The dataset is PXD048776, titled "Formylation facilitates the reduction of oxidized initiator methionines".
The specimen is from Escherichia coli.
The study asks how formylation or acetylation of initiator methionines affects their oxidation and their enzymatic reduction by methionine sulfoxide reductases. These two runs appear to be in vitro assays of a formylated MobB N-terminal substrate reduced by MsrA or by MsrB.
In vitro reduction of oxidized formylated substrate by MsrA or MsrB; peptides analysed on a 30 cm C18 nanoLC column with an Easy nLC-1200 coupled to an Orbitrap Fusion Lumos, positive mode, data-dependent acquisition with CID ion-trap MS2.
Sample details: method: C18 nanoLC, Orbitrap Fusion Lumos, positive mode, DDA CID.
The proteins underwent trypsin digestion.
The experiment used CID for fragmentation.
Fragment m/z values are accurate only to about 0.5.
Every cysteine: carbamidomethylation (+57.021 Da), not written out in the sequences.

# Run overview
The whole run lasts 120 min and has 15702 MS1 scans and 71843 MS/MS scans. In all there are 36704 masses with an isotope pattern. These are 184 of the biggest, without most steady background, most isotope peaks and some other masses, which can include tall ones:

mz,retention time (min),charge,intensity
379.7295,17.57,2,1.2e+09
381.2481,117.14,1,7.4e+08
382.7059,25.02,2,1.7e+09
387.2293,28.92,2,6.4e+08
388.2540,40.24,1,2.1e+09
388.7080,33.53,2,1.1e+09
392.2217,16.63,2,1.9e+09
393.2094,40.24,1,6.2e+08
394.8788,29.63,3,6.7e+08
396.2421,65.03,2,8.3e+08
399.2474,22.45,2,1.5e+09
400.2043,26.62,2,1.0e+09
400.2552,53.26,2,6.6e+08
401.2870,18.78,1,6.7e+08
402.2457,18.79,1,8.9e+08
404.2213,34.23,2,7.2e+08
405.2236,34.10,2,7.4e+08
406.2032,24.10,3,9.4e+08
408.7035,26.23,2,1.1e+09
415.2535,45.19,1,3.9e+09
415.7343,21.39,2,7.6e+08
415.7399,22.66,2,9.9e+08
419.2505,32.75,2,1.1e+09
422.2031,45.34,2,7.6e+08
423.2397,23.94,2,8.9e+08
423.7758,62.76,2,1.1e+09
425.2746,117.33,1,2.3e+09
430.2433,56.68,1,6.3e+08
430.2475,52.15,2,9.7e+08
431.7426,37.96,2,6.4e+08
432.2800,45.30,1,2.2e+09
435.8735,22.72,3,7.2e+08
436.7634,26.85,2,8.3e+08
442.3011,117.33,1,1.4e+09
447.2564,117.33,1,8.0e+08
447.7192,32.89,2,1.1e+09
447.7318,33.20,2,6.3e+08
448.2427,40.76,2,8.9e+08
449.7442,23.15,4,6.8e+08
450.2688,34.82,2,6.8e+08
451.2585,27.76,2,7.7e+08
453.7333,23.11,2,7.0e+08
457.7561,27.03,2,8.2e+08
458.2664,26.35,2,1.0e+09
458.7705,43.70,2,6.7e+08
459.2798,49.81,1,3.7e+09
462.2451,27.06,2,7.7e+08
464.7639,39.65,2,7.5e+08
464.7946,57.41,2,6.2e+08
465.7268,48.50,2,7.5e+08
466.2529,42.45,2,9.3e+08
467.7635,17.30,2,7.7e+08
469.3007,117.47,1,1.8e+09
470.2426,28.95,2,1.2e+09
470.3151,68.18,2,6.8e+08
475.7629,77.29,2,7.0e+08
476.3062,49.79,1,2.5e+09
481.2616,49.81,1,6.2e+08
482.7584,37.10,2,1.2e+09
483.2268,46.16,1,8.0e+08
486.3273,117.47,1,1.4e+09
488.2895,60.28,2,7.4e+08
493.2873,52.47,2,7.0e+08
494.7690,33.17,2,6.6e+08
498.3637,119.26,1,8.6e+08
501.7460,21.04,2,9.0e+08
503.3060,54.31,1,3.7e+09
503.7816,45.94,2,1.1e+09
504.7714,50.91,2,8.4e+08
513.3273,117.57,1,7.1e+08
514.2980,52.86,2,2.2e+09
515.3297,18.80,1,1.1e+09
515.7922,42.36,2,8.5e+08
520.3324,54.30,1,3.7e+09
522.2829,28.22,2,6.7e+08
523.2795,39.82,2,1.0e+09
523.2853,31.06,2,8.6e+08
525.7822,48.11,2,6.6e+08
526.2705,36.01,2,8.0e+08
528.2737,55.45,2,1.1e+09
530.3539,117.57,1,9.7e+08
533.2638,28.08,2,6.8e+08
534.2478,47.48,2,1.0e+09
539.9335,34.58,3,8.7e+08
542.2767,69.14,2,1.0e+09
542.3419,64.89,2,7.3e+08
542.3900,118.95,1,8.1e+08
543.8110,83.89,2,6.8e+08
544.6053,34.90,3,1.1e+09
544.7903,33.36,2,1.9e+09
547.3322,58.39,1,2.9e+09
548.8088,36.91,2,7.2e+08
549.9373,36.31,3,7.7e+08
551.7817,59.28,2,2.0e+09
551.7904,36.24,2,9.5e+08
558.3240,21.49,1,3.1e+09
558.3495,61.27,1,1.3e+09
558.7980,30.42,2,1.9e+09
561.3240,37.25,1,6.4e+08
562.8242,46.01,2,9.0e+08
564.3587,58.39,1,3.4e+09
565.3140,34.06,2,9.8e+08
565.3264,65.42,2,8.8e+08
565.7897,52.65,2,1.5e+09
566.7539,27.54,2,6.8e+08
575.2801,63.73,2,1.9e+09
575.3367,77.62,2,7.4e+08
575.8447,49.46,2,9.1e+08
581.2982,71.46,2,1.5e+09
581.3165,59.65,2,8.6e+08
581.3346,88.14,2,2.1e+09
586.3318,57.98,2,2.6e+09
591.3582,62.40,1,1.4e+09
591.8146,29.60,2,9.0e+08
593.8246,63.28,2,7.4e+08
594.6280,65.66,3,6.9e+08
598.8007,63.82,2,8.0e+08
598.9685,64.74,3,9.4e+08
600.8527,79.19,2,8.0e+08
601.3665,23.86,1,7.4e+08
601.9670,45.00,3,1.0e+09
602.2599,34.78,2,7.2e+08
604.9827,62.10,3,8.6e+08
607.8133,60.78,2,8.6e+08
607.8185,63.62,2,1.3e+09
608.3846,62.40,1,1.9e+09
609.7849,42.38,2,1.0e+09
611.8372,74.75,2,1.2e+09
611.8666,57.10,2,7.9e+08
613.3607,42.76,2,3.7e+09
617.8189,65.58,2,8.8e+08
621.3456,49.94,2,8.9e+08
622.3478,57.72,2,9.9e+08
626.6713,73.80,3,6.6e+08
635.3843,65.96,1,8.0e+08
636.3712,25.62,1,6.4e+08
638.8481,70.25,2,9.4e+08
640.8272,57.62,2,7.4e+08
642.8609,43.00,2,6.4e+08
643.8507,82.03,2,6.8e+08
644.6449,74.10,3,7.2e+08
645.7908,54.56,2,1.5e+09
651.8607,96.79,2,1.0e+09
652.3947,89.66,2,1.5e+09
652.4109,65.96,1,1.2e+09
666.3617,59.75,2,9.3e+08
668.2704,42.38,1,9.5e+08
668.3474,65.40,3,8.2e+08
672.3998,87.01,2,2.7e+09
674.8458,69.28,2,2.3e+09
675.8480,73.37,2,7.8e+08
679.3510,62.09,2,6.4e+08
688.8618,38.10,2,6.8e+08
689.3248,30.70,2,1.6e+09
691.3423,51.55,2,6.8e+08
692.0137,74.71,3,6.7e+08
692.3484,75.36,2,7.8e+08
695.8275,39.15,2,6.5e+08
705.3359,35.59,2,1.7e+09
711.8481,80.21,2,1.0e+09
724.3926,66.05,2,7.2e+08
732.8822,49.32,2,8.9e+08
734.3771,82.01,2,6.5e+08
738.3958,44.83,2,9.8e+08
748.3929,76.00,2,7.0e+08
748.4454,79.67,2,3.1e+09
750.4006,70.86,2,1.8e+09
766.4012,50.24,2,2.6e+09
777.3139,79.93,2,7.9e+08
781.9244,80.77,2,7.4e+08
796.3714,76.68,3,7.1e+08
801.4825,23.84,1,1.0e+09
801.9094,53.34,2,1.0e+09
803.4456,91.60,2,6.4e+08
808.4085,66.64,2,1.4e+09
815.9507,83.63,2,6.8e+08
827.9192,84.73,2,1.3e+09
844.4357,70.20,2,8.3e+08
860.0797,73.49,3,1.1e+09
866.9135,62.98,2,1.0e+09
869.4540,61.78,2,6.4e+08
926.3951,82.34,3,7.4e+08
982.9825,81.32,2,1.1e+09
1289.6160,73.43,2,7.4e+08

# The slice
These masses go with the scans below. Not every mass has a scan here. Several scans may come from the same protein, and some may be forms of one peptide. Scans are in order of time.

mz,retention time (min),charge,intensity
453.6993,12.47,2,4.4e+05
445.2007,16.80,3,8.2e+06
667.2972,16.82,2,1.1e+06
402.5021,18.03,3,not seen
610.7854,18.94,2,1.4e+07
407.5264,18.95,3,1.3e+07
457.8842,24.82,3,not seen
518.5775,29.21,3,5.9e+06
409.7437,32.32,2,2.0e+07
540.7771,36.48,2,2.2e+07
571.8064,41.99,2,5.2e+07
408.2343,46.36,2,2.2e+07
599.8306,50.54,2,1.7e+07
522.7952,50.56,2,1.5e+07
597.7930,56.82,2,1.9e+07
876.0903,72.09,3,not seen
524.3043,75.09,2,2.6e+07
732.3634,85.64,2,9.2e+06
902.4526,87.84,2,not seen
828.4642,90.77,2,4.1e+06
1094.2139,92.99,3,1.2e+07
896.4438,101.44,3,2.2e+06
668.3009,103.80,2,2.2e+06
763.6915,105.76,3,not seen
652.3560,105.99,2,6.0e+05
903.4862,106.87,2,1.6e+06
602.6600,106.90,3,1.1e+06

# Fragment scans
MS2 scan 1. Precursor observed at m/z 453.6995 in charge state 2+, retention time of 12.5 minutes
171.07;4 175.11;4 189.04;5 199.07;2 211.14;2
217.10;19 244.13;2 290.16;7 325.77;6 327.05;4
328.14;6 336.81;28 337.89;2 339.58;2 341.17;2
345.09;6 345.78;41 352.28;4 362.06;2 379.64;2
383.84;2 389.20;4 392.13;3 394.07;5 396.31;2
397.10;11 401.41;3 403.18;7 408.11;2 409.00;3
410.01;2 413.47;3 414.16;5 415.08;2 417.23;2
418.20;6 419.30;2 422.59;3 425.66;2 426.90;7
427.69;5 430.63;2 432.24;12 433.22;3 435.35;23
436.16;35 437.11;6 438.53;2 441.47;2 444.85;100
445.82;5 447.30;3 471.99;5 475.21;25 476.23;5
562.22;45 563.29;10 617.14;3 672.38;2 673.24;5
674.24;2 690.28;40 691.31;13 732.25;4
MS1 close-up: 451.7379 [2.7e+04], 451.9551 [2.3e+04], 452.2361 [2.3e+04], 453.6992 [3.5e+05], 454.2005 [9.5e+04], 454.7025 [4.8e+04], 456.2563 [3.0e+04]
Fragment assignments:
- 175.11: y1+ +R
- 290.16: y2+ +D
- 418.20: y3+ +Q
- 475.21: y4+ +G
- 562.22: y5+ +S
- 690.28: y6+ +Q
- 345.78: y6++
- 217.10: b2+ +TD
- 345.09: b3+ +Q
- 432.24: b4+ +S
- 732.25: b7+ +GQD
- 673.24: y6-NH3+
- 336.81: y6-H2O++
- 199.07: b2-H2O+
- 327.05: b3-H2O+
- 328.14: b3-NH3+
- 414.16: b4-H2O+
- 189.04: a2+
- 444.85: precursor-H2O++
- 419.30: y3+ iso1
- 433.22: b4+ iso1
- 476.23: y4+ iso1
- 563.29: y5+ iso1
- 674.24: y6-NH3+ iso1
- 691.31: y6+ iso1
Best candidate: TDQSGQDR
How sure: near certain, 99%
Source protein: Single-stranded DNA-binding protein (ssb, P0AGE2)

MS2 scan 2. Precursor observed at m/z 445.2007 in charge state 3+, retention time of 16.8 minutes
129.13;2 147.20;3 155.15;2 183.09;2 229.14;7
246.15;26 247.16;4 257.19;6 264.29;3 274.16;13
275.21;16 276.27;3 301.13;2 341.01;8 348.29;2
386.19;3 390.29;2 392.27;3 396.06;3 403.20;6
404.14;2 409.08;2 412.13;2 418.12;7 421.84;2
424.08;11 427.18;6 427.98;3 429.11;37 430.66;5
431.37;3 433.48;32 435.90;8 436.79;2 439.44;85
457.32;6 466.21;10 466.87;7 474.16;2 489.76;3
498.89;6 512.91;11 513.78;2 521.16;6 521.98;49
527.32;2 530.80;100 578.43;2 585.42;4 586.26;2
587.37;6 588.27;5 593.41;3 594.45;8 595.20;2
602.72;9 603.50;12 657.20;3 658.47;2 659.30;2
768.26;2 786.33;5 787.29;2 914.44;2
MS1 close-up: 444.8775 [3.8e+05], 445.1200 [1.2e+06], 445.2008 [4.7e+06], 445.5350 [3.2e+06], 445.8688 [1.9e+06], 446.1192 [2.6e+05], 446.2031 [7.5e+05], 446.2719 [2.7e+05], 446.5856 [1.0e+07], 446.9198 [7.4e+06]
Fragment assignments:
- 147.20: y1+ +K
- 275.21: y2+ +K
- 390.29: y3+ +D
- 527.32: y4+ +H
- 430.66: y7++ +AM[+15.9949]D
- 466.21: y8++ +A
- 530.80: y9++ +E
- 587.37: y10++ +L
- 274.16: b2+ +CL
- 403.20: b3+ +E
- 594.45: b10++
- 246.15: a2+
- 439.44: precursor-H2O+++
Best candidate: CLEAAM[+15.9949]DHDKK
How sure: near certain, 99%
Source protein: Lon protease (lon, P0A9M0)

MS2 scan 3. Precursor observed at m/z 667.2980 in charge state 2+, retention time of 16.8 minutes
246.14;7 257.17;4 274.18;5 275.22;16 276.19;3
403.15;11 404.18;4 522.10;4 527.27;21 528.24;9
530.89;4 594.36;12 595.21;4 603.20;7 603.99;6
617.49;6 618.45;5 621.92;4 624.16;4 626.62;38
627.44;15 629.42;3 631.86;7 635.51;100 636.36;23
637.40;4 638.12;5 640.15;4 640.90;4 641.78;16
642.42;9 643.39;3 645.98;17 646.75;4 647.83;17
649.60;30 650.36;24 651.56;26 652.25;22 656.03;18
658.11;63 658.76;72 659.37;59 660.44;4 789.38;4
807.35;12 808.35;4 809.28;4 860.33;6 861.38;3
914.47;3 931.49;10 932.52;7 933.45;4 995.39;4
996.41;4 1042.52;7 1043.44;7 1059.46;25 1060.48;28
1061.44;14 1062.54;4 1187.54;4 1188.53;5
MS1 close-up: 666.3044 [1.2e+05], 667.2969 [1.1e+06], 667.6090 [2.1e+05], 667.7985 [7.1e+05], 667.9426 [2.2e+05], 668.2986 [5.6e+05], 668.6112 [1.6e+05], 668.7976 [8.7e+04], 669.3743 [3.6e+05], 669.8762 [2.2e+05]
Same neutral mass as scan 2, at another charge and at about the same time. The peaks in common include scan 2's b2+, b3+, b10++, y2+, y4+ and y9++.
Fragment assignments:
- 275.22: y2+ +KK
- 527.27: y4+ +HD
- 642.42: y5+ +D
- 860.33: y7+ +AM[+15.9949]
- 931.49: y8+ +A
- 1060.48: y9+ +E
- 530.89: y9++
- 274.18: b2+ +CL
- 403.15: b3+ +E
- 807.35: b7+
- 1059.46: b9+ +HD
- 1187.54: b10+ +K
- 594.36: b10++
- 914.47: y8-NH3+
- 1042.52: y9-H2O+
- 246.14: a2+
- 658.76: precursor-H2O++
- 404.18: b3+ iso1
- 528.24: y4+ iso1
- 643.39: y5+ iso1
- 808.35: b7+ iso1
- 861.38: y7+ iso1
- 932.52: y8+ iso1
- 1061.44: y9+ iso1
Best candidate: CLEAAM[+15.9949]DHDKK
How sure: near certain, 99%
Source protein: Lon protease (lon, P0A9M0)

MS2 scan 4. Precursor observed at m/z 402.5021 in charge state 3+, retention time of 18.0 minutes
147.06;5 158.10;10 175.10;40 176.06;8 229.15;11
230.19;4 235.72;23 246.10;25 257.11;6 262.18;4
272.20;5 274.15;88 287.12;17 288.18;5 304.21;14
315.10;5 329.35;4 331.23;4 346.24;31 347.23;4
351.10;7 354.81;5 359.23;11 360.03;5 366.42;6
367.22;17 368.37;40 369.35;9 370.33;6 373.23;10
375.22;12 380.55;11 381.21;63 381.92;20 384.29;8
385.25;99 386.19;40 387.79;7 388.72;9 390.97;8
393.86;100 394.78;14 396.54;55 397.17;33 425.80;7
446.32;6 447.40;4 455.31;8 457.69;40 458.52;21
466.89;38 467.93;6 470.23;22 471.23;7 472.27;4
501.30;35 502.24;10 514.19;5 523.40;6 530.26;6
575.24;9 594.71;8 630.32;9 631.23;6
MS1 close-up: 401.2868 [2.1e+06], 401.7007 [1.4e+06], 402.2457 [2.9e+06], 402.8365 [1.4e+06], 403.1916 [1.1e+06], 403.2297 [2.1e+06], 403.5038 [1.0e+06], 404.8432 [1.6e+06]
Compared with scan 2, the neutral mass is about 128.10 Da lighter. Recurring here: that scan's b2+ and y1+. Moved by the same mass, divided by the ion's charge: scan 2's b10++ to 530.26 (b9++ here), y3+ to 262.18 (y2+ here), y9++ to 466.89 (y8++ here), y10++ to 523.40 (y9++ here).
Fragment assignments:
- 147.06: y1+ +K
- 262.18: y2+ +D
- 514.19: y4+ +DH
- 331.23: y5++ +M[+15.9949]
- 466.89: y8++ +EAA
- 523.40: y9++ +L
- 274.15: b2+ +CL
- 530.26: b9++
- 246.10: a2+
- 375.22: a3+
- 396.54: precursor-H2O+++
Best candidate: CLEAAM[+15.9949]DHDK
How sure: very likely, 95%
Source protein: Lon protease (lon, P0A9M0)

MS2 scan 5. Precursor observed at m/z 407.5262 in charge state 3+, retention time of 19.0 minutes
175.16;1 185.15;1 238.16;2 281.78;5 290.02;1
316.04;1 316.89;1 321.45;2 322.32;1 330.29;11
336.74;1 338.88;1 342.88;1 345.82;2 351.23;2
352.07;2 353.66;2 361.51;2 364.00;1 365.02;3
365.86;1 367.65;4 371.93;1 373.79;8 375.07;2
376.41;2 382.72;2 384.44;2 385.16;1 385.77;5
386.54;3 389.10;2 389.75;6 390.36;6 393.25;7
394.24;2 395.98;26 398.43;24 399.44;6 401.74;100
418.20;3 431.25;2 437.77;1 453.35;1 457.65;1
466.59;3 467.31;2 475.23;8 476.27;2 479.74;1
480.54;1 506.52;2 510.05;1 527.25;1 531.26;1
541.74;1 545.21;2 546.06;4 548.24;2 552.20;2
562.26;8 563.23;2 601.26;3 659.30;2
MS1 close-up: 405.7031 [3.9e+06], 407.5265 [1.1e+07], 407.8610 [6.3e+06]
Compared with scan 1, this peptide measures about 314.17 Da heavier. Recurring here: scan 1's y3+, y4+ and y5+. Shifted by that mass: that scan's b3+ to 659.30 (b5+ here).
Fragment assignments:
- 418.20: y3+ +QDR
- 475.23: y4+ +G
- 562.26: y5+ +S
- 281.78: y5++
- 659.30: b5+
- 330.29: b5++
- 373.79: b6++ +S
- 401.74: precursor-H2O+++
- 476.27: y4+ iso1
- 563.23: y5+ iso1
Best candidate: KWTDQSGQDR
How sure: near certain, 99%
Source protein: Single-stranded DNA-binding protein (ssb, P0AGE2)

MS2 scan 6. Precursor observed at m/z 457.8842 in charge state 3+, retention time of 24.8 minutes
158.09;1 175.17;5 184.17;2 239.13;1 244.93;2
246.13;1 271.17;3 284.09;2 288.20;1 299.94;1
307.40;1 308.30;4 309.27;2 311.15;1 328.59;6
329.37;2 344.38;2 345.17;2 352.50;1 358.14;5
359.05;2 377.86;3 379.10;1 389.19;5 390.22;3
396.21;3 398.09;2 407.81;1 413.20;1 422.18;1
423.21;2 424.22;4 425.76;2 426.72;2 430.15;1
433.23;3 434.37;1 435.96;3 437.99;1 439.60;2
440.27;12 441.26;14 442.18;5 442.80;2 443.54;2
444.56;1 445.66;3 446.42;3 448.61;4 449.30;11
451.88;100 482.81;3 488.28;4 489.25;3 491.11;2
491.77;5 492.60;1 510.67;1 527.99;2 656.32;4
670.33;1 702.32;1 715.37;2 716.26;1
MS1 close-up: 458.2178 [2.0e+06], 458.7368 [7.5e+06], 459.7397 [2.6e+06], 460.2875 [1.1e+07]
Fragment assignments: none made
Best candidate: none found

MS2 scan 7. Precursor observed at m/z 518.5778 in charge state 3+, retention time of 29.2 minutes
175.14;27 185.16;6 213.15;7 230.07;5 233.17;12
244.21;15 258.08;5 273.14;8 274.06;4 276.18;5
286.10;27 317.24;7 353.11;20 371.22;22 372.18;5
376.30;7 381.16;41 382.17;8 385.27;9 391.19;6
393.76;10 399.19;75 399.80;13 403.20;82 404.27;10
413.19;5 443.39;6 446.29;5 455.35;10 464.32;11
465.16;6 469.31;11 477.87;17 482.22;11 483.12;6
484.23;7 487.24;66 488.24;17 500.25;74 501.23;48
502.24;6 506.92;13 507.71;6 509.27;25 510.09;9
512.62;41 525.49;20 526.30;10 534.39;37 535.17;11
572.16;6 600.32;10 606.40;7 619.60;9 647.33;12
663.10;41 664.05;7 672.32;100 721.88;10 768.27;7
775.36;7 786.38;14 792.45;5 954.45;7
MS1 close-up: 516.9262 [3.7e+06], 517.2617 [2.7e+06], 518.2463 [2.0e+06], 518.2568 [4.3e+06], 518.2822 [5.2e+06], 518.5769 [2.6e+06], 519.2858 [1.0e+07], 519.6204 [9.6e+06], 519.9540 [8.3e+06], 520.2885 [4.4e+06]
Fragment assignments:
- 276.18: y2+ +EK
- 487.24: y5+ +PGG
- 244.21: y5++
- 600.32: y6+ +I
- 786.38: y8+ +GE
- 393.76: y8++
- 443.39: y9++ +V
- 619.60: y13++
- 663.10: y14++ +S
- 230.07: b2+ +DN
- 317.24: b3+ +S
- 768.27: b8+
- 954.45: b10+ +GE
- 477.87: b10++
- 534.39: b11++ +I
- 258.08: y2-H2O+
- 213.15: b2-NH3+
- 525.49: b11-H2O++
- 512.62: precursor-H2O+++
- 488.24: y5+ iso1
Best candidate: DNSGHTGVGEIPGGEK
How sure: near certain, 99%
Source protein: Glucarate dehydratase (gudD, P0AES3)

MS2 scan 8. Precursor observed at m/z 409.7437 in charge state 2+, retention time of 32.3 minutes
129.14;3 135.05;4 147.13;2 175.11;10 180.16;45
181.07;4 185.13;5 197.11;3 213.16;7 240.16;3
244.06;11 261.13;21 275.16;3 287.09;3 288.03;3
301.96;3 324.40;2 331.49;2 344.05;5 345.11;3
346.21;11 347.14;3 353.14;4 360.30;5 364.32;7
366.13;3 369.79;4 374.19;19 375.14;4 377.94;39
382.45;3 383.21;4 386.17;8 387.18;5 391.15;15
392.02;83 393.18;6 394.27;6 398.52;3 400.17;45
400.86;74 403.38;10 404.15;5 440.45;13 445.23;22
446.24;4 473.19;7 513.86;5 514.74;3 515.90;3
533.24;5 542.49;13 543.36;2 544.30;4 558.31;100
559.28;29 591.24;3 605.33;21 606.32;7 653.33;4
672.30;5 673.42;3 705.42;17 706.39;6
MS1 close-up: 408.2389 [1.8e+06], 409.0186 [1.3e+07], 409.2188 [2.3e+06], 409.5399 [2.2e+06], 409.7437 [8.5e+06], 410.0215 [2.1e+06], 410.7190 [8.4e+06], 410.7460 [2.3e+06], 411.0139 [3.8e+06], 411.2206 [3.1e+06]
Fragment assignments:
- 147.13: y1+ +K
- 275.16: y2+ +Q
- 445.23: y4+ +VA
- 558.31: y5+ +L
- 705.42: y6+ +M[+15.9949]
- 261.13: b2+ +IM[+15.9949]
- 374.19: b3+ +L
- 473.19: b4+ +V
- 544.30: b5+ +A
- 672.30: b6+ +Q
- 244.06: b2-NH3+
- 346.21: y3+ or a3+
- 400.86: precursor-H2O++
- 375.14: b3+ iso1
- 446.24: y4+ iso1
- 559.28: y5+ iso1
- 706.39: y6+ iso1
Best candidate: IM[+15.9949]LVAQK
How sure: near certain, 99%
Source protein: Lon protease (lon, P0A9M0)

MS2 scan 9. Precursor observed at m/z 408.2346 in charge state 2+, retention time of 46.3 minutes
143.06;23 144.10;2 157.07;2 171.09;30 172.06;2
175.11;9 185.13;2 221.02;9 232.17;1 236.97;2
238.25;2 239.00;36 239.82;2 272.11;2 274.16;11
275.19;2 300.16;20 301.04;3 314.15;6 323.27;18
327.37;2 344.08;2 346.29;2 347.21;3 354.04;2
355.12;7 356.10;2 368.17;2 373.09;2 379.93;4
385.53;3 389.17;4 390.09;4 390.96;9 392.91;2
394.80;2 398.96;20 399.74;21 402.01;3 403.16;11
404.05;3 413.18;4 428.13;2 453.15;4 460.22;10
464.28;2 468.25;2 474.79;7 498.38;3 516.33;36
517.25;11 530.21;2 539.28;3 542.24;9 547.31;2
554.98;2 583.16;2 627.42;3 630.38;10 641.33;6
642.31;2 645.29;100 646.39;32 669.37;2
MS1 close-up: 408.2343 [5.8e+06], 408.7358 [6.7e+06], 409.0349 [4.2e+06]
Fragment assignments:
- 175.11: y1+ +R
- 274.16: y2+ +V
- 403.16: y3+ +E
- 516.33: y4+ +L
- 645.29: y5+ +E
- 323.27: y5++
- 171.09: b2+ +GI
- 300.16: b3+ +E
- 413.18: b4+ +L
- 542.24: b5+ +E
- 641.33: b6+ +V
- 498.38: y4-H2O+
- 627.42: y5-H2O+
- 143.06: a2+
- 404.05: y3+ iso1
- 517.25: y4+ iso1
- 642.31: b6+ iso1
- 646.39: y5+ iso1
Best candidate: GIELEVR
How sure: near certain, 99%
Source protein: PTS system mannose-specific EIIAB component (manX, P69799)

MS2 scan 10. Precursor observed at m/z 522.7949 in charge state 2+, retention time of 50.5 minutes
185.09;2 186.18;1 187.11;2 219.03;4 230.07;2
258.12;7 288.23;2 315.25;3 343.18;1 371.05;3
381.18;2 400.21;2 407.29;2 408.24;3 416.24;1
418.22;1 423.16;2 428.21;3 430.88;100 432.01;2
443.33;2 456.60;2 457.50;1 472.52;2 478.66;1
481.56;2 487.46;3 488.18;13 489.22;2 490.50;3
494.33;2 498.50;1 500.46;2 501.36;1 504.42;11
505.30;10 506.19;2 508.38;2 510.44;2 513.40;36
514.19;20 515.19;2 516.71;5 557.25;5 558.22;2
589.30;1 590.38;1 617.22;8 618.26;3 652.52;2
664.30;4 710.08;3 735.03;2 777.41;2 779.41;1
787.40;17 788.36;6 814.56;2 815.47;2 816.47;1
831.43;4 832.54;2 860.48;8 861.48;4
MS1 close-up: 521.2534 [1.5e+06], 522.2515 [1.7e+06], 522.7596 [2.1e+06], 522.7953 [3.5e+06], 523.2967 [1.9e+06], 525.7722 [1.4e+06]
Fragment assignments:
- 664.30: y5+
- 860.48: y7+ +PV
- 430.88: y7++
- 185.09: b2+ +LA
- 381.18: b4+ +PV
- 513.40: precursor-H2O++
- 861.48: y7+ iso1
Best candidate: LAPVFVENR
How sure: toss-up, 60%
Source protein: UPF0208 membrane protein YfbV (yfbV, P0A8E0), if the peptide is right

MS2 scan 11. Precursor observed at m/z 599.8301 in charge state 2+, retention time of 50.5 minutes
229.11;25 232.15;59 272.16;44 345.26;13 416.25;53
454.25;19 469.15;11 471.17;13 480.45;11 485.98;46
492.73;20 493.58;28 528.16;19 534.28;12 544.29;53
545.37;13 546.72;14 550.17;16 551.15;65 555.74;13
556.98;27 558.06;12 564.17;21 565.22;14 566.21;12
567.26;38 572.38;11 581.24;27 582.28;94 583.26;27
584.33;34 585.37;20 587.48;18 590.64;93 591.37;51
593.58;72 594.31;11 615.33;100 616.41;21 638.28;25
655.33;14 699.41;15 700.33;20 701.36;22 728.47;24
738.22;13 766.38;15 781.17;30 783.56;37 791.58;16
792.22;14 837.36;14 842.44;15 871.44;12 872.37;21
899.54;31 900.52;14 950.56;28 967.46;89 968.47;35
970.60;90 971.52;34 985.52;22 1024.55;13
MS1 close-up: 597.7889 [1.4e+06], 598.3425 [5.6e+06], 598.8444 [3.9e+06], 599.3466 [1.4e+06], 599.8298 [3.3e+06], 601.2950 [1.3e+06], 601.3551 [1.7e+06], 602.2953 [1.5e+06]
Fragment assignments:
- 232.15: y2+ +GR
- 345.26: y3+ +I
- 416.25: y4+ +A
- 544.29: y5+ +Q
- 615.33: y6+ +A
- 728.47: y7+ +L
- 842.44: y8+ +N
- 899.54: y9+ +G
- 970.60: y10+ +A
- 485.98: y10++
- 229.11: b2+ +VE
- 471.17: b5+ +AGN
- 584.33: b6+ +L
- 655.33: b7+ +A
- 967.46: b10+ +QAI
- 1024.55: b11+ +G
- 454.25: b5-NH3+
- 567.26: b6-NH3+
- 638.28: b7-NH3+
- 766.38: b8-NH3+
- 837.36: b9-NH3+
- 950.56: b10-NH3+
- 272.16: a3+
- 590.64: precursor-H2O++
- 545.37: y5+ iso1
- 616.41: y6+ iso1
- 900.52: y9+ iso1
- 968.47: b10+ iso1
- 971.52: y10+ iso1
Best candidate: VEAGNLAQAIGR
How sure: near certain, 99%
Source protein: Transcription termination/antitermination protein NusA (nusA, P0AFF8)

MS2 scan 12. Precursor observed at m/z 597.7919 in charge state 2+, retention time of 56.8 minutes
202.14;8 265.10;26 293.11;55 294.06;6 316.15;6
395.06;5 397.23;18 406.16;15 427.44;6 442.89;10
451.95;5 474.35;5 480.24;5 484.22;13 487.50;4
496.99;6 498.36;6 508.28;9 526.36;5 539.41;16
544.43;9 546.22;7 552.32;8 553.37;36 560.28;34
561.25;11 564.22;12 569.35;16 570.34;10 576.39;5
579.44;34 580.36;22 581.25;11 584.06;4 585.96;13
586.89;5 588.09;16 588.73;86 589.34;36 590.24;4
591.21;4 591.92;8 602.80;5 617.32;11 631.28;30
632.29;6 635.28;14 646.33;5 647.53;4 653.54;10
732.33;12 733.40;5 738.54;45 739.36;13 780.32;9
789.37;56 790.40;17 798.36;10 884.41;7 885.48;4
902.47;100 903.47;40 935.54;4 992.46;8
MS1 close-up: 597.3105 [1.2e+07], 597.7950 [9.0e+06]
Fragment assignments:
- 397.23: y4+
- 560.28: y5+ +Y
- 631.28: y6+ +A
- 316.15: y6++
- 732.33: y7+ +T
- 789.37: y8+ +G
- 902.47: y9+ +L
- 451.95: y9++
- 293.11: b2+ +YE
- 406.16: b3+ +L
- 564.22: b5+ +GT
- 635.28: b6+ +A
- 798.36: b7+ +Y
- 992.46: b9+ +GH
- 553.37: b10++ +I
- 884.41: y9-H2O+
- 442.89: y9-H2O++
- 546.22: b5-H2O+
- 617.32: b6-H2O+
- 780.32: b7-H2O+
- 265.10: a2+
- 588.73: precursor-H2O++
- 561.25: y5+ iso1
- 632.29: y6+ iso1
- 733.40: y7+ iso1
- 790.40: y8+ iso1
- 885.48: y9-H2O+ iso1
- 903.47: y9+ iso1
Best candidate: YELGTAYGHIA
How sure: near certain, 99%
Source protein: Lactoylglutathione lyase (gloA, P0AC82)

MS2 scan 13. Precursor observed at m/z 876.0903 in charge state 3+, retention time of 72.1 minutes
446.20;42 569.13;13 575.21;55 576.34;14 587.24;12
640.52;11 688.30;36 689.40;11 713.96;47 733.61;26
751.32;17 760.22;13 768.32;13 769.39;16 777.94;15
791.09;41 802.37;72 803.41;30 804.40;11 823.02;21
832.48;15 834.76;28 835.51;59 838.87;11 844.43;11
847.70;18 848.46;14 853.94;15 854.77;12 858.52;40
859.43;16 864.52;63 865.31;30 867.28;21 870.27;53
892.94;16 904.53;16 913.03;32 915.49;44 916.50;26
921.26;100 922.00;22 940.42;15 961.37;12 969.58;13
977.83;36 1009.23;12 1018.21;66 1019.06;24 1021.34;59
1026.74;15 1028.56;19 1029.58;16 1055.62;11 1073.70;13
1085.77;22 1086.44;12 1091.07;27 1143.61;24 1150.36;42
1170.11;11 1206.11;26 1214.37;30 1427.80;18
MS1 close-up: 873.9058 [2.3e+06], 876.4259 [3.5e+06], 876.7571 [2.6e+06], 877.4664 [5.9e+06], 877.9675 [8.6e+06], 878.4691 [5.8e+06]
Fragment assignments:
- 446.20: y4+
- 575.21: y5+ +E
- 688.30: y6+ +L
- 802.37: y7+ +N
- 915.49: y8+ +L
- 1028.56: y9+ +L
- 1143.61: y10+ +D
- 713.96: y13++ +PAD
- 777.94: y14++ +K
- 834.76: y15++ +N
- 892.94: y16++ +D
- 921.26: y17++ +G
- 977.83: y18++ +L
- 1021.34: y19++ +S
- 1085.77: y20++ +E
- 1150.36: y21++ +E
- 1214.37: y22++ +Q
- 913.03: b17++
- 1026.74: b19++ +NL
- 1091.07: b20++ +E
- 768.32: b7-H2O+
- 940.42: b9-H2O+
- 870.27: precursor-H2O+++
- 576.34: y5+ iso1
- 689.40: y6+ iso1
- 803.41: y7+ iso1
- 916.50: y8+ iso1
Best candidate: QAQEESLGDNKPADDLLNLEGVDR
How sure: near certain, 99%
Source protein: Transcription termination/antitermination protein NusA (nusA, P0AFF8)

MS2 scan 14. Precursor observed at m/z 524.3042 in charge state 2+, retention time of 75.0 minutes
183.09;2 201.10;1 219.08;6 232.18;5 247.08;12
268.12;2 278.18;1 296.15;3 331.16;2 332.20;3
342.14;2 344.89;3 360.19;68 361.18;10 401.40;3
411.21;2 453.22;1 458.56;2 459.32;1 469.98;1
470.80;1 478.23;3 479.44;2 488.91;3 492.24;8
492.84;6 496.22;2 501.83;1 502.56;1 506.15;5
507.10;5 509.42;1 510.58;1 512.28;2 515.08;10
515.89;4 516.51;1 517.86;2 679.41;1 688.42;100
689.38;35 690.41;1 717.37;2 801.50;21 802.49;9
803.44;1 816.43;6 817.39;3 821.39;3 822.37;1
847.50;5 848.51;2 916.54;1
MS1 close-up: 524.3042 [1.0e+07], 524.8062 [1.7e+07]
Fragment assignments:
- 232.18: y2+ +GR
- 331.16: y3+ +V
- 478.23: y4+ +F
- 296.15: y5++ +L
- 688.42: y6+ +P
- 344.89: y6++
- 801.50: y7+ +I
- 401.40: y7++
- 247.08: b2+ +M[+15.9949]V
- 360.19: b3+ +I
- 816.43: b7+
- 219.08: a2+
- 332.20: a3+
- 515.08: precursor-H2O++
- 361.18: b3+ iso1
- 689.38: y6+ iso1
- 802.49: y7+ iso1
- 817.39: b7+ iso1
Best candidate: M[+15.9949]VIPLFVGR
How sure: near certain, 99%
Source protein: Lon protease (lon, P0A9M0)

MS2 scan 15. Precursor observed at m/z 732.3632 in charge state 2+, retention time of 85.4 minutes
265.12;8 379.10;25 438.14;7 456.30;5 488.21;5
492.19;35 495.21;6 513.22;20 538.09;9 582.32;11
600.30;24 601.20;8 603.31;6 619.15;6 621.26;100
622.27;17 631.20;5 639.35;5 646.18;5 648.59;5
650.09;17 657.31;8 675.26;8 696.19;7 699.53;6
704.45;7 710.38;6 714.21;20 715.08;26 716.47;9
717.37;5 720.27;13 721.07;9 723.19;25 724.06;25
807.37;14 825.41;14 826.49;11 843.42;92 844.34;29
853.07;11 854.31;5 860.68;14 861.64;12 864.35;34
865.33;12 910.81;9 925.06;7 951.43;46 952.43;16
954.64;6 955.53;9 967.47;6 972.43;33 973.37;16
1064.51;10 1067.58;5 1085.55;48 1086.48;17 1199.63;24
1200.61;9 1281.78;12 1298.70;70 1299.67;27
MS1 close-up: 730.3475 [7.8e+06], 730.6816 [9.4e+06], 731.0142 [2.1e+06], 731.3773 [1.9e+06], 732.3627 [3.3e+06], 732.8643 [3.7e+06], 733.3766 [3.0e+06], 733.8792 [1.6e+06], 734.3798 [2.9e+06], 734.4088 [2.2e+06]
Fragment assignments:
- 265.12: y2+ +VM[+15.9949]
- 379.10: y3+ +N
- 492.19: y4+ +L
- 621.26: y5+ +E
- 807.37: y6+ +W
- 864.35: y7+ +G
- 951.43: y8+ +S
- 1064.51: y9+ +L
- 513.22: b5+
- 600.30: b6+ +S
- 657.31: b7+ +G
- 843.42: b8+ +W
- 972.43: b9+ +E
- 1085.55: b10+ +L
- 1199.63: b11+ +N
- 1298.70: b12+ +V
- 603.31: y5-H2O+
- 495.21: b5-H2O+
- 582.32: b6-H2O+
- 639.35: b7-H2O+
- 825.41: b8-H2O+
- 1067.58: b10-H2O+
- 723.19: precursor-H2O++
- 601.20: b6+ iso1
- 622.27: y5+ iso1
- 844.34: b8+ iso1
- 865.33: y7+ iso1
- 952.43: y8+ iso1
- 973.37: b9+ iso1
- 1086.48: b10+ iso1
- 1200.61: b11+ iso1
- 1299.67: b12+ iso1
Best candidate: LASQLSGWELNVM[+15.9949]
How sure: near certain, 99%
Source protein: Transcription termination/antitermination protein NusA (nusA, P0AFF8)

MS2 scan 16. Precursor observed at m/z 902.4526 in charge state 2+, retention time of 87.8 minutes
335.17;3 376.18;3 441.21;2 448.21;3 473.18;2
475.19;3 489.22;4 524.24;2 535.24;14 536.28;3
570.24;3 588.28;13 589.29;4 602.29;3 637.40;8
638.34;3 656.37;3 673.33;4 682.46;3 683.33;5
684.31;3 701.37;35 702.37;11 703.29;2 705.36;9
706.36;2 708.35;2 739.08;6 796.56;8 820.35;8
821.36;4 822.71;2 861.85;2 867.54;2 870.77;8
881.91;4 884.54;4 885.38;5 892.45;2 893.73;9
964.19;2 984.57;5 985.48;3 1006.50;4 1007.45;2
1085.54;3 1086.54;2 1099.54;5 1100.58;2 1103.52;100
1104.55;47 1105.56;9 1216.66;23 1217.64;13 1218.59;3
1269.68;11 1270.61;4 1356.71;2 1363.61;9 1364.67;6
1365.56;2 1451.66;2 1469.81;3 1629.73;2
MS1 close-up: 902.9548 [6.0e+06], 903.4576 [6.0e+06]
Fragment assignments:
- 335.17: y2+ +CR
- 448.21: y3+ +I
- 535.24: y4+ +S
- 705.36: y6+ +GL
- 820.35: y7+ +D
- 475.19: y8++ +E
- 1006.50: y9+ +G
- 1103.52: y10+ +P
- 1216.66: y11+ +L
- 1363.61: y12+ +M[+15.9949]
- 682.46: y12++
- 739.08: y13++ +L
- 796.56: y14++ +D
- 441.21: b4+
- 588.28: b5+ +M[+15.9949]
- 701.37: b6+ +L
- 984.57: b9+ +PGE
- 1099.54: b10+ +D
- 1269.68: b12+ +GL
- 1356.71: b13+ +S
- 1469.81: b14+ +I
- 1629.73: b15+ +C
- 1085.54: y10-H2O+
- 570.24: b5-H2O+
- 683.33: b6-H2O+
- 1451.66: b14-H2O+
- 893.73: precursor-H2O++
- 536.28: y4+ iso1
- 589.29: b5+ iso1
- 702.37: b6+ iso1
- 706.36: y6+ iso1
- 821.36: y7+ iso1
- 985.48: b9+ iso1
- 1007.45: y9+ iso1
- 1100.58: b10+ iso1
- 1104.55: y10+ iso1
- 1217.64: y11+ iso1
- 1270.61: b12+ iso1
- 1364.67: y12+ iso1
Best candidate: VLDLM[+15.9949]LPGEDGLSICR
How sure: near certain, 99%
Source protein: DNA-binding dual transcriptional regulator OmpR (ompR, P0AA18)

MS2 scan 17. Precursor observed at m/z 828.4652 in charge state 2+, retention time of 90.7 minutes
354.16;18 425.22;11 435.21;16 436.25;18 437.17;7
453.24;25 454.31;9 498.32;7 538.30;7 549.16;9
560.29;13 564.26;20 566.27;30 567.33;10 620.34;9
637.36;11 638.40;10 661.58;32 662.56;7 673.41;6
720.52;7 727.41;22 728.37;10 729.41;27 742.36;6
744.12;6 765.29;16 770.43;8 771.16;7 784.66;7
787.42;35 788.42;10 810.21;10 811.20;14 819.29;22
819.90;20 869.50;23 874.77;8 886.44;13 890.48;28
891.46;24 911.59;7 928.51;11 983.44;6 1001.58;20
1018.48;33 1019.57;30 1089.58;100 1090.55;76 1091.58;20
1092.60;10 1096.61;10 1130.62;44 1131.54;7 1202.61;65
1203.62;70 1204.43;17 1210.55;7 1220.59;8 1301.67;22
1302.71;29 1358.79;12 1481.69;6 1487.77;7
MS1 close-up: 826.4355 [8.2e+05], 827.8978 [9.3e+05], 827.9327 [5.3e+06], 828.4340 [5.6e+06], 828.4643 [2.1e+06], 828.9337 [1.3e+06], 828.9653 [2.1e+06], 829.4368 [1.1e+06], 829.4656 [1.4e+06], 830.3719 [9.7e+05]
Fragment assignments:
- 560.29: y5+
- 673.41: y6+ +L
- 787.42: y7+ +N
- 886.44: y8+ +V
- 1001.58: y9+ +D
- 1130.62: y10+ +E
- 1358.79: y12+ +DI
- 729.41: y13++ +V
- 770.43: b7+
- 869.50: b8+ +V
- 1096.61: b10+ +NL
- 1210.55: b11+ +N
- 720.52: y13-H2O++
- 637.36: b6-H2O+
- 498.32: a5+
- 742.36: a7+
- 1481.69: a14+
- 819.29: precursor-H2O++
- 788.42: y7+ iso1
- 1131.54: y10+ iso1
Best candidate: VVVDIEDVNLNSVLK
How sure: near certain, 99%
Source protein: N-acetylmuramoyl-L-alanine amidase AmiC (amiC, P63883)

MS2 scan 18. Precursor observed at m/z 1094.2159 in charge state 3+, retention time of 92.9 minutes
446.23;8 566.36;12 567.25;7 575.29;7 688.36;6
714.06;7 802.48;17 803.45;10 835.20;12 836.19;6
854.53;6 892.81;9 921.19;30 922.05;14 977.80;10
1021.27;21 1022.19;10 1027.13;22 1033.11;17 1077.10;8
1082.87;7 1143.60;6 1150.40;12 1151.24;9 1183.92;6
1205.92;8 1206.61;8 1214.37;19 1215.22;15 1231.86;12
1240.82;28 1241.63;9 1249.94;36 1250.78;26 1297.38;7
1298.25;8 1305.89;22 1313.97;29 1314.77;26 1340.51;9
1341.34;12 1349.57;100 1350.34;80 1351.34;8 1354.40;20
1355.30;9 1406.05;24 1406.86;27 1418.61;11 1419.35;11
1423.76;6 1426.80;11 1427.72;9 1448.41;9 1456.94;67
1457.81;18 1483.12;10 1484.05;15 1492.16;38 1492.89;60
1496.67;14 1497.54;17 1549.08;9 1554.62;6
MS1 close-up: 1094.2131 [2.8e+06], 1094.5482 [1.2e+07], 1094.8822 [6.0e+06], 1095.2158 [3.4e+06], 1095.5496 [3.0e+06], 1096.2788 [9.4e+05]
Against scan 13, this peptide measures about 654.38 Da heavier. Shared peaks include scan 13's y13++, y15++, y16++, y17++, y18++, y19++, y21++ and y22++. Moved by the same mass, divided by the ion's charge: that scan's b20++ to 1418.61 (b27++ here).
Fragment assignments:
- 446.23: y4+
- 575.29: y5+ +E
- 688.36: y6+ +L
- 802.48: y7+ +N
- 1143.60: y10+ +DLL
- 1426.80: y13+ +PAD
- 714.06: y13++
- 1554.62: y14+ +K
- 835.20: y15++ +N
- 892.81: y16++ +D
- 921.19: y17++ +G
- 977.80: y18++ +L
- 1021.27: y19++ +S
- 1150.40: y21++ +EE
- 1214.37: y22++ +Q
- 1249.94: y23++ +A
- 1313.97: y24++ +Q
- 1349.57: y25++ +A
- 1406.05: y26++ +I
- 1492.16: y28++ +AT
- 854.53: b9+
- 1183.92: b23++
- 1297.38: b25++ +LN
- 1418.61: b27++ +LE
- 1496.67: b29++ +GV
- 566.36: b6-H2O+
- 1423.76: b14-NH3+
- 803.45: y7+ iso1
- 1427.72: y13+ iso1
Best candidate: NALATIAQAQEESLGDNKPADDLLNLEGVDR
How sure: near certain, 99%
Source protein: Transcription termination/antitermination protein NusA (nusA, P0AFF8)

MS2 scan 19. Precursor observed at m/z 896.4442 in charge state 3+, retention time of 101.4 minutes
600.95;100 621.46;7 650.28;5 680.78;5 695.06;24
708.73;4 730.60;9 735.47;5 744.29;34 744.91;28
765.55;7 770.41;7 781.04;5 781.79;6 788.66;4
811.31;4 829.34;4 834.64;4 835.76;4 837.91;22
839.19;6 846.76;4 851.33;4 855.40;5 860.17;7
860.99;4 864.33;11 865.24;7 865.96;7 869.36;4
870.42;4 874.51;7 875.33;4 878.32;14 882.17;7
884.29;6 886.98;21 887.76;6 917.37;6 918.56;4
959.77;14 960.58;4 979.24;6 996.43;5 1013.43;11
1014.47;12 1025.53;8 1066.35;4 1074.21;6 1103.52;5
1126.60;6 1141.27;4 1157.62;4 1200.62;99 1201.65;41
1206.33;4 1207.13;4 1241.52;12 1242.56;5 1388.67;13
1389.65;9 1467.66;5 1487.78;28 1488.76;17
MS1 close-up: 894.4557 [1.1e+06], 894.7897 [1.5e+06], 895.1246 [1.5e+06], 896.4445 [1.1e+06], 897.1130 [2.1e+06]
Fragment assignments:
- 1103.52: y10+
- 1200.62: y11+ +P
- 600.95: y11++
- 650.28: y12++ +V
- 837.91: y15++ +IDF
- 959.77: y17++ +GW
- 770.41: b7+
- 1013.43: b9+ +GW
- 1126.60: b10+ +I
- 1241.52: b11+ +D
- 1388.67: b12+ +F
- 695.06: b12++
- 1487.78: b13+ +V
- 744.29: b13++
- 996.43: b9-NH3+
- 1201.65: y11+ iso1
- 1242.56: b11+ iso1
- 1389.65: b12+ iso1
- 1488.76: b13+ iso1
Best candidate: LGEQENVGWIDFVPGENAETLIEK
How sure: very likely, 90%
Source protein: PTS system mannose-specific EIIAB component (manX, P69799)

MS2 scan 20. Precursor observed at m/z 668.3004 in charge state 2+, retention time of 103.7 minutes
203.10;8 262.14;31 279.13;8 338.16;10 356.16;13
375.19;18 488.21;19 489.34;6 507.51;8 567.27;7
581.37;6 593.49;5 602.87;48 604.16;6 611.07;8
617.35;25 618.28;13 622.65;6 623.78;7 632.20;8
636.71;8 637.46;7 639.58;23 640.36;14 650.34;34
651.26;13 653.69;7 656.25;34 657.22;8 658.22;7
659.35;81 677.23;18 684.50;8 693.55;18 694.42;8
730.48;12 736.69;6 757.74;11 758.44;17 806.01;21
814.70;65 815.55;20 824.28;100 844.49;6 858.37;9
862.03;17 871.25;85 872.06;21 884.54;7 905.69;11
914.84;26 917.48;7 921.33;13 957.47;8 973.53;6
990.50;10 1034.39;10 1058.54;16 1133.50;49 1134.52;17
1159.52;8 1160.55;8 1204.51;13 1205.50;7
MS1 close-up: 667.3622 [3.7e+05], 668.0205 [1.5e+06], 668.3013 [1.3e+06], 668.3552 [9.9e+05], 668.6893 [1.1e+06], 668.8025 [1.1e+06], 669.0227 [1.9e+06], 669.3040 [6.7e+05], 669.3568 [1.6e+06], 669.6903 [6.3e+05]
Fragment assignments:
- 990.50: y9+
- 677.23: b6+
- 921.33: b8+ +DE
- 1034.39: b9+ +L
- 1133.50: b10+ +V
- 1204.51: b11+ +A
- 203.10: y2+ or a2+
- 1134.52: b10+ iso1
- 1205.50: b11+ iso1
Best candidate: DDDPSFDELVAL
How sure: very likely, 90%
Source protein: PTS system mannose-specific EIIAB component (manX, P69799)

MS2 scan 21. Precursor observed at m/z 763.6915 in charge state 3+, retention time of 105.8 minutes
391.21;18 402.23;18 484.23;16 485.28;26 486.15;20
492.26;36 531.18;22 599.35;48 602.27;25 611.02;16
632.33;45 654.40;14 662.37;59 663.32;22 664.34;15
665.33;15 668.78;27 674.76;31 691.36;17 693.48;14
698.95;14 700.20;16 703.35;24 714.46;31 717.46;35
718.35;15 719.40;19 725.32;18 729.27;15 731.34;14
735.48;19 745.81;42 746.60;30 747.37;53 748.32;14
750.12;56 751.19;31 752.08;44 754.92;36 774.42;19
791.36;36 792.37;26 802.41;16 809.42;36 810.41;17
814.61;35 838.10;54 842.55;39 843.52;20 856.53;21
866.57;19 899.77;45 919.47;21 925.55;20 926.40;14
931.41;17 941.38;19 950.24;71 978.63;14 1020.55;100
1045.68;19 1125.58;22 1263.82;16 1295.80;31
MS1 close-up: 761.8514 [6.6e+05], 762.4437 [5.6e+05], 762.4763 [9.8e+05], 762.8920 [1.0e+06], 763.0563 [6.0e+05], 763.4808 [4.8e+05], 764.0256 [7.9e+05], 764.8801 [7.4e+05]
Fragment assignments:
- 391.21: y3+ +DEK
- 492.26: y4+ +T
- 662.37: y6+ +GL
- 791.36: y7+ +E
- 602.27: y11++
- 717.46: y13++ +DD
- 802.41: y15++ +GI
- 866.57: y16++ +Q
- 931.41: y17++ +E
- 856.53: b8+
- 693.48: b13++
- 750.12: b14++ +I
- 814.61: b15++ +E
- 899.77: b17++ +GL
- 950.24: b18++ +T
- 725.32: b7-H2O+
- 663.32: y6+ iso1
Best candidate: EDLAEQGIDDLADIEGLTDEK
How sure: very likely, 90%
Source protein: Transcription termination/antitermination protein NusA (nusA, P0AFF8)

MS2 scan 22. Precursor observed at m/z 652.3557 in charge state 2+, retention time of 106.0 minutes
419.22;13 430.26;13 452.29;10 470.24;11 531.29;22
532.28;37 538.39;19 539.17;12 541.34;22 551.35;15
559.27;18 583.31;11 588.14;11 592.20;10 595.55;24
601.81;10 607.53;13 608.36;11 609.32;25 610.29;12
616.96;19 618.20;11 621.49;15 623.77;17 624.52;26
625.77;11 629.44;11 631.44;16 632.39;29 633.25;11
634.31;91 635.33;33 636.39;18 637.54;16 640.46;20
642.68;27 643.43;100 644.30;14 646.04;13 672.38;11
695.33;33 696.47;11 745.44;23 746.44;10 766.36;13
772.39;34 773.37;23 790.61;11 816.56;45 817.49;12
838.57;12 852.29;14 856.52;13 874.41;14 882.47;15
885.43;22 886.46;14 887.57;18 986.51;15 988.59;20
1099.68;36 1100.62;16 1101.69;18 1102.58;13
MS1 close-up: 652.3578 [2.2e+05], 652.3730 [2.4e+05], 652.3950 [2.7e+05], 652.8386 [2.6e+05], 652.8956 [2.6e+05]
Fragment assignments:
- 419.22: y3+ +TLW
- 532.28: y4+ +L
- 695.33: y5+ +Y
- 766.36: y6+ +A
- 609.32: b7+
- 772.39: b8+ +Y
- 885.43: b9+ +L
- 986.51: b10+ +T
- 1099.68: b11+ +L
- 643.43: precursor-H2O++
- 610.29: b7+ iso1
- 696.47: y5+ iso1
- 886.46: b9+ iso1
- 1100.62: b11+ iso1
Best candidate: AVPAQAAYLTLW
How sure: near certain, 99%
Source protein: Penicillin-binding protein 1B (mrcB, P02919)

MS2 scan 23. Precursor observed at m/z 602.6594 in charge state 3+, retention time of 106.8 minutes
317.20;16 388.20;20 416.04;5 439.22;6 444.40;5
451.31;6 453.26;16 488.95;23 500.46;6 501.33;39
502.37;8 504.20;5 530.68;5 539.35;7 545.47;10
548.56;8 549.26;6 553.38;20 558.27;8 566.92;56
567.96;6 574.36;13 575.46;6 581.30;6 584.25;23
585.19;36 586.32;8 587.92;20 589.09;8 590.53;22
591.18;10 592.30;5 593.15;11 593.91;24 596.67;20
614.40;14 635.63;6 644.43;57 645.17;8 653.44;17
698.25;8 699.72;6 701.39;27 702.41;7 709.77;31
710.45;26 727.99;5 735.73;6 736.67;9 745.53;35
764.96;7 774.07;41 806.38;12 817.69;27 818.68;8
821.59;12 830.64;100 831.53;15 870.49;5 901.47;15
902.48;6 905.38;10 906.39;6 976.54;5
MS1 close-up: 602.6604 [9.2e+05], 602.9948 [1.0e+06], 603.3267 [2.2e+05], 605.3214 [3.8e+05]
Fragment assignments:
- 317.20: y3+ +GIK
- 388.20: y4+ +A
- 501.33: y5+ +L
- 614.40: y6+ +I
- 701.39: y7+ +S
- 901.47: y9+ +AE
- 451.31: y9++
- 817.69: y15++
- 549.26: b5+
- 806.38: b7+ +QE
- 905.38: b8+ +V
- 453.26: b8++
- 976.54: b9+ +A
- 488.95: b9++
- 553.38: b10++ +E
- 653.44: b12++ +SI
- 709.77: b13++ +L
- 745.53: b14++ +A
- 774.07: b15++ +G
- 830.64: b16++ +I
- 587.92: b11-H2O++
- 644.43: b12-H2O++
- 821.59: b16-H2O++
- 502.37: y5+ iso1
- 702.41: y7+ iso1
- 902.48: y9+ iso1
- 906.39: b8+ iso1
Best candidate: TATFQQEVAESILAGIK
How sure: near certain, 99%
Source protein: N-acetylmuramoyl-L-alanine amidase AmiC (amiC, P63883)

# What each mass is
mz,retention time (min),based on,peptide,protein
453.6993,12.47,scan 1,TDQSGQDR,ssb
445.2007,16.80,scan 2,CLEAAM[+15.9949]DHDKK,lon
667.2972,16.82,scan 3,CLEAAM[+15.9949]DHDKK,lon
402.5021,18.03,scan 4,CLEAAM[+15.9949]DHDK,lon
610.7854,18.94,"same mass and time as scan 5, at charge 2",KWTDQSGQDR,ssb
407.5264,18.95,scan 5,KWTDQSGQDR,ssb
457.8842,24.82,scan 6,unassigned,-
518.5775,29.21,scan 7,DNSGHTGVGEIPGGEK,gudD
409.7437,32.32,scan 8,IM[+15.9949]LVAQK,lon
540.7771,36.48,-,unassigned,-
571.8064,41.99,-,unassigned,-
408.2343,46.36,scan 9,GIELEVR,manX
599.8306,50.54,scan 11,VEAGNLAQAIGR,nusA
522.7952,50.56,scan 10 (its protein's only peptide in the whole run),LAPVFVENR (uncertain),"yfbV, if the peptide is right (rests on one peptide)"
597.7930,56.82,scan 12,YELGTAYGHIA,gloA
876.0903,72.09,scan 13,QAQEESLGDNKPADDLLNLEGVDR,nusA
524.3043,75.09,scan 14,M[+15.9949]VIPLFVGR,lon
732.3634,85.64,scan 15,LASQLSGWELNVM[+15.9949],nusA
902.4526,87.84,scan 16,VLDLM[+15.9949]LPGEDGLSICR,ompR
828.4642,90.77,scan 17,VVVDIEDVNLNSVLK,amiC
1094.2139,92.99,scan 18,NALATIAQAQEESLGDNKPADDLLNLEGVDR,nusA
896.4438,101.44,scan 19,LGEQENVGWIDFVPGENAETLIEK,manX
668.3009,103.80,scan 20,DDDPSFDELVAL,manX
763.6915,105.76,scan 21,EDLAEQGIDDLADIEGLTDEK,nusA
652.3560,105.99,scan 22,AVPAQAAYLTLW,mrcB
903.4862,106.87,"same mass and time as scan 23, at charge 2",TATFQQEVAESILAGIK,amiC
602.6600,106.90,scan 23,TATFQQEVAESILAGIK,amiC

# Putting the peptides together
- Scans 1 and 5: 2 peptides of Single-stranded DNA-binding protein (ssb, P0AGE2). These scans cover residues 88-97 of its 178 residues.
- Scans 2, 3, 4, 8 and 14: 4 peptides of Lon protease (lon, P0A9M0). These scans cover residues 25-33 and 39-56 of its 784 residues.
- Scans 9, 19 and 20: 3 peptides of PTS system mannose-specific EIIAB component (manX, P69799). These scans cover residues 25-48, 106-117 and 298-304 of its 323 residues.
- Scans 11, 13, 15, 18 and 21: 5 peptides of Transcription termination/antitermination protein NusA (nusA, P0AFF8). These scans cover residues 309-320, 327-339, 412-442 and 457-477 of its 495 residues.
- Scans 17 and 23: 2 peptides of N-acetylmuramoyl-L-alanine amidase AmiC (amiC, P63883). These scans cover residues 71-85 and 388-404 of its 417 residues.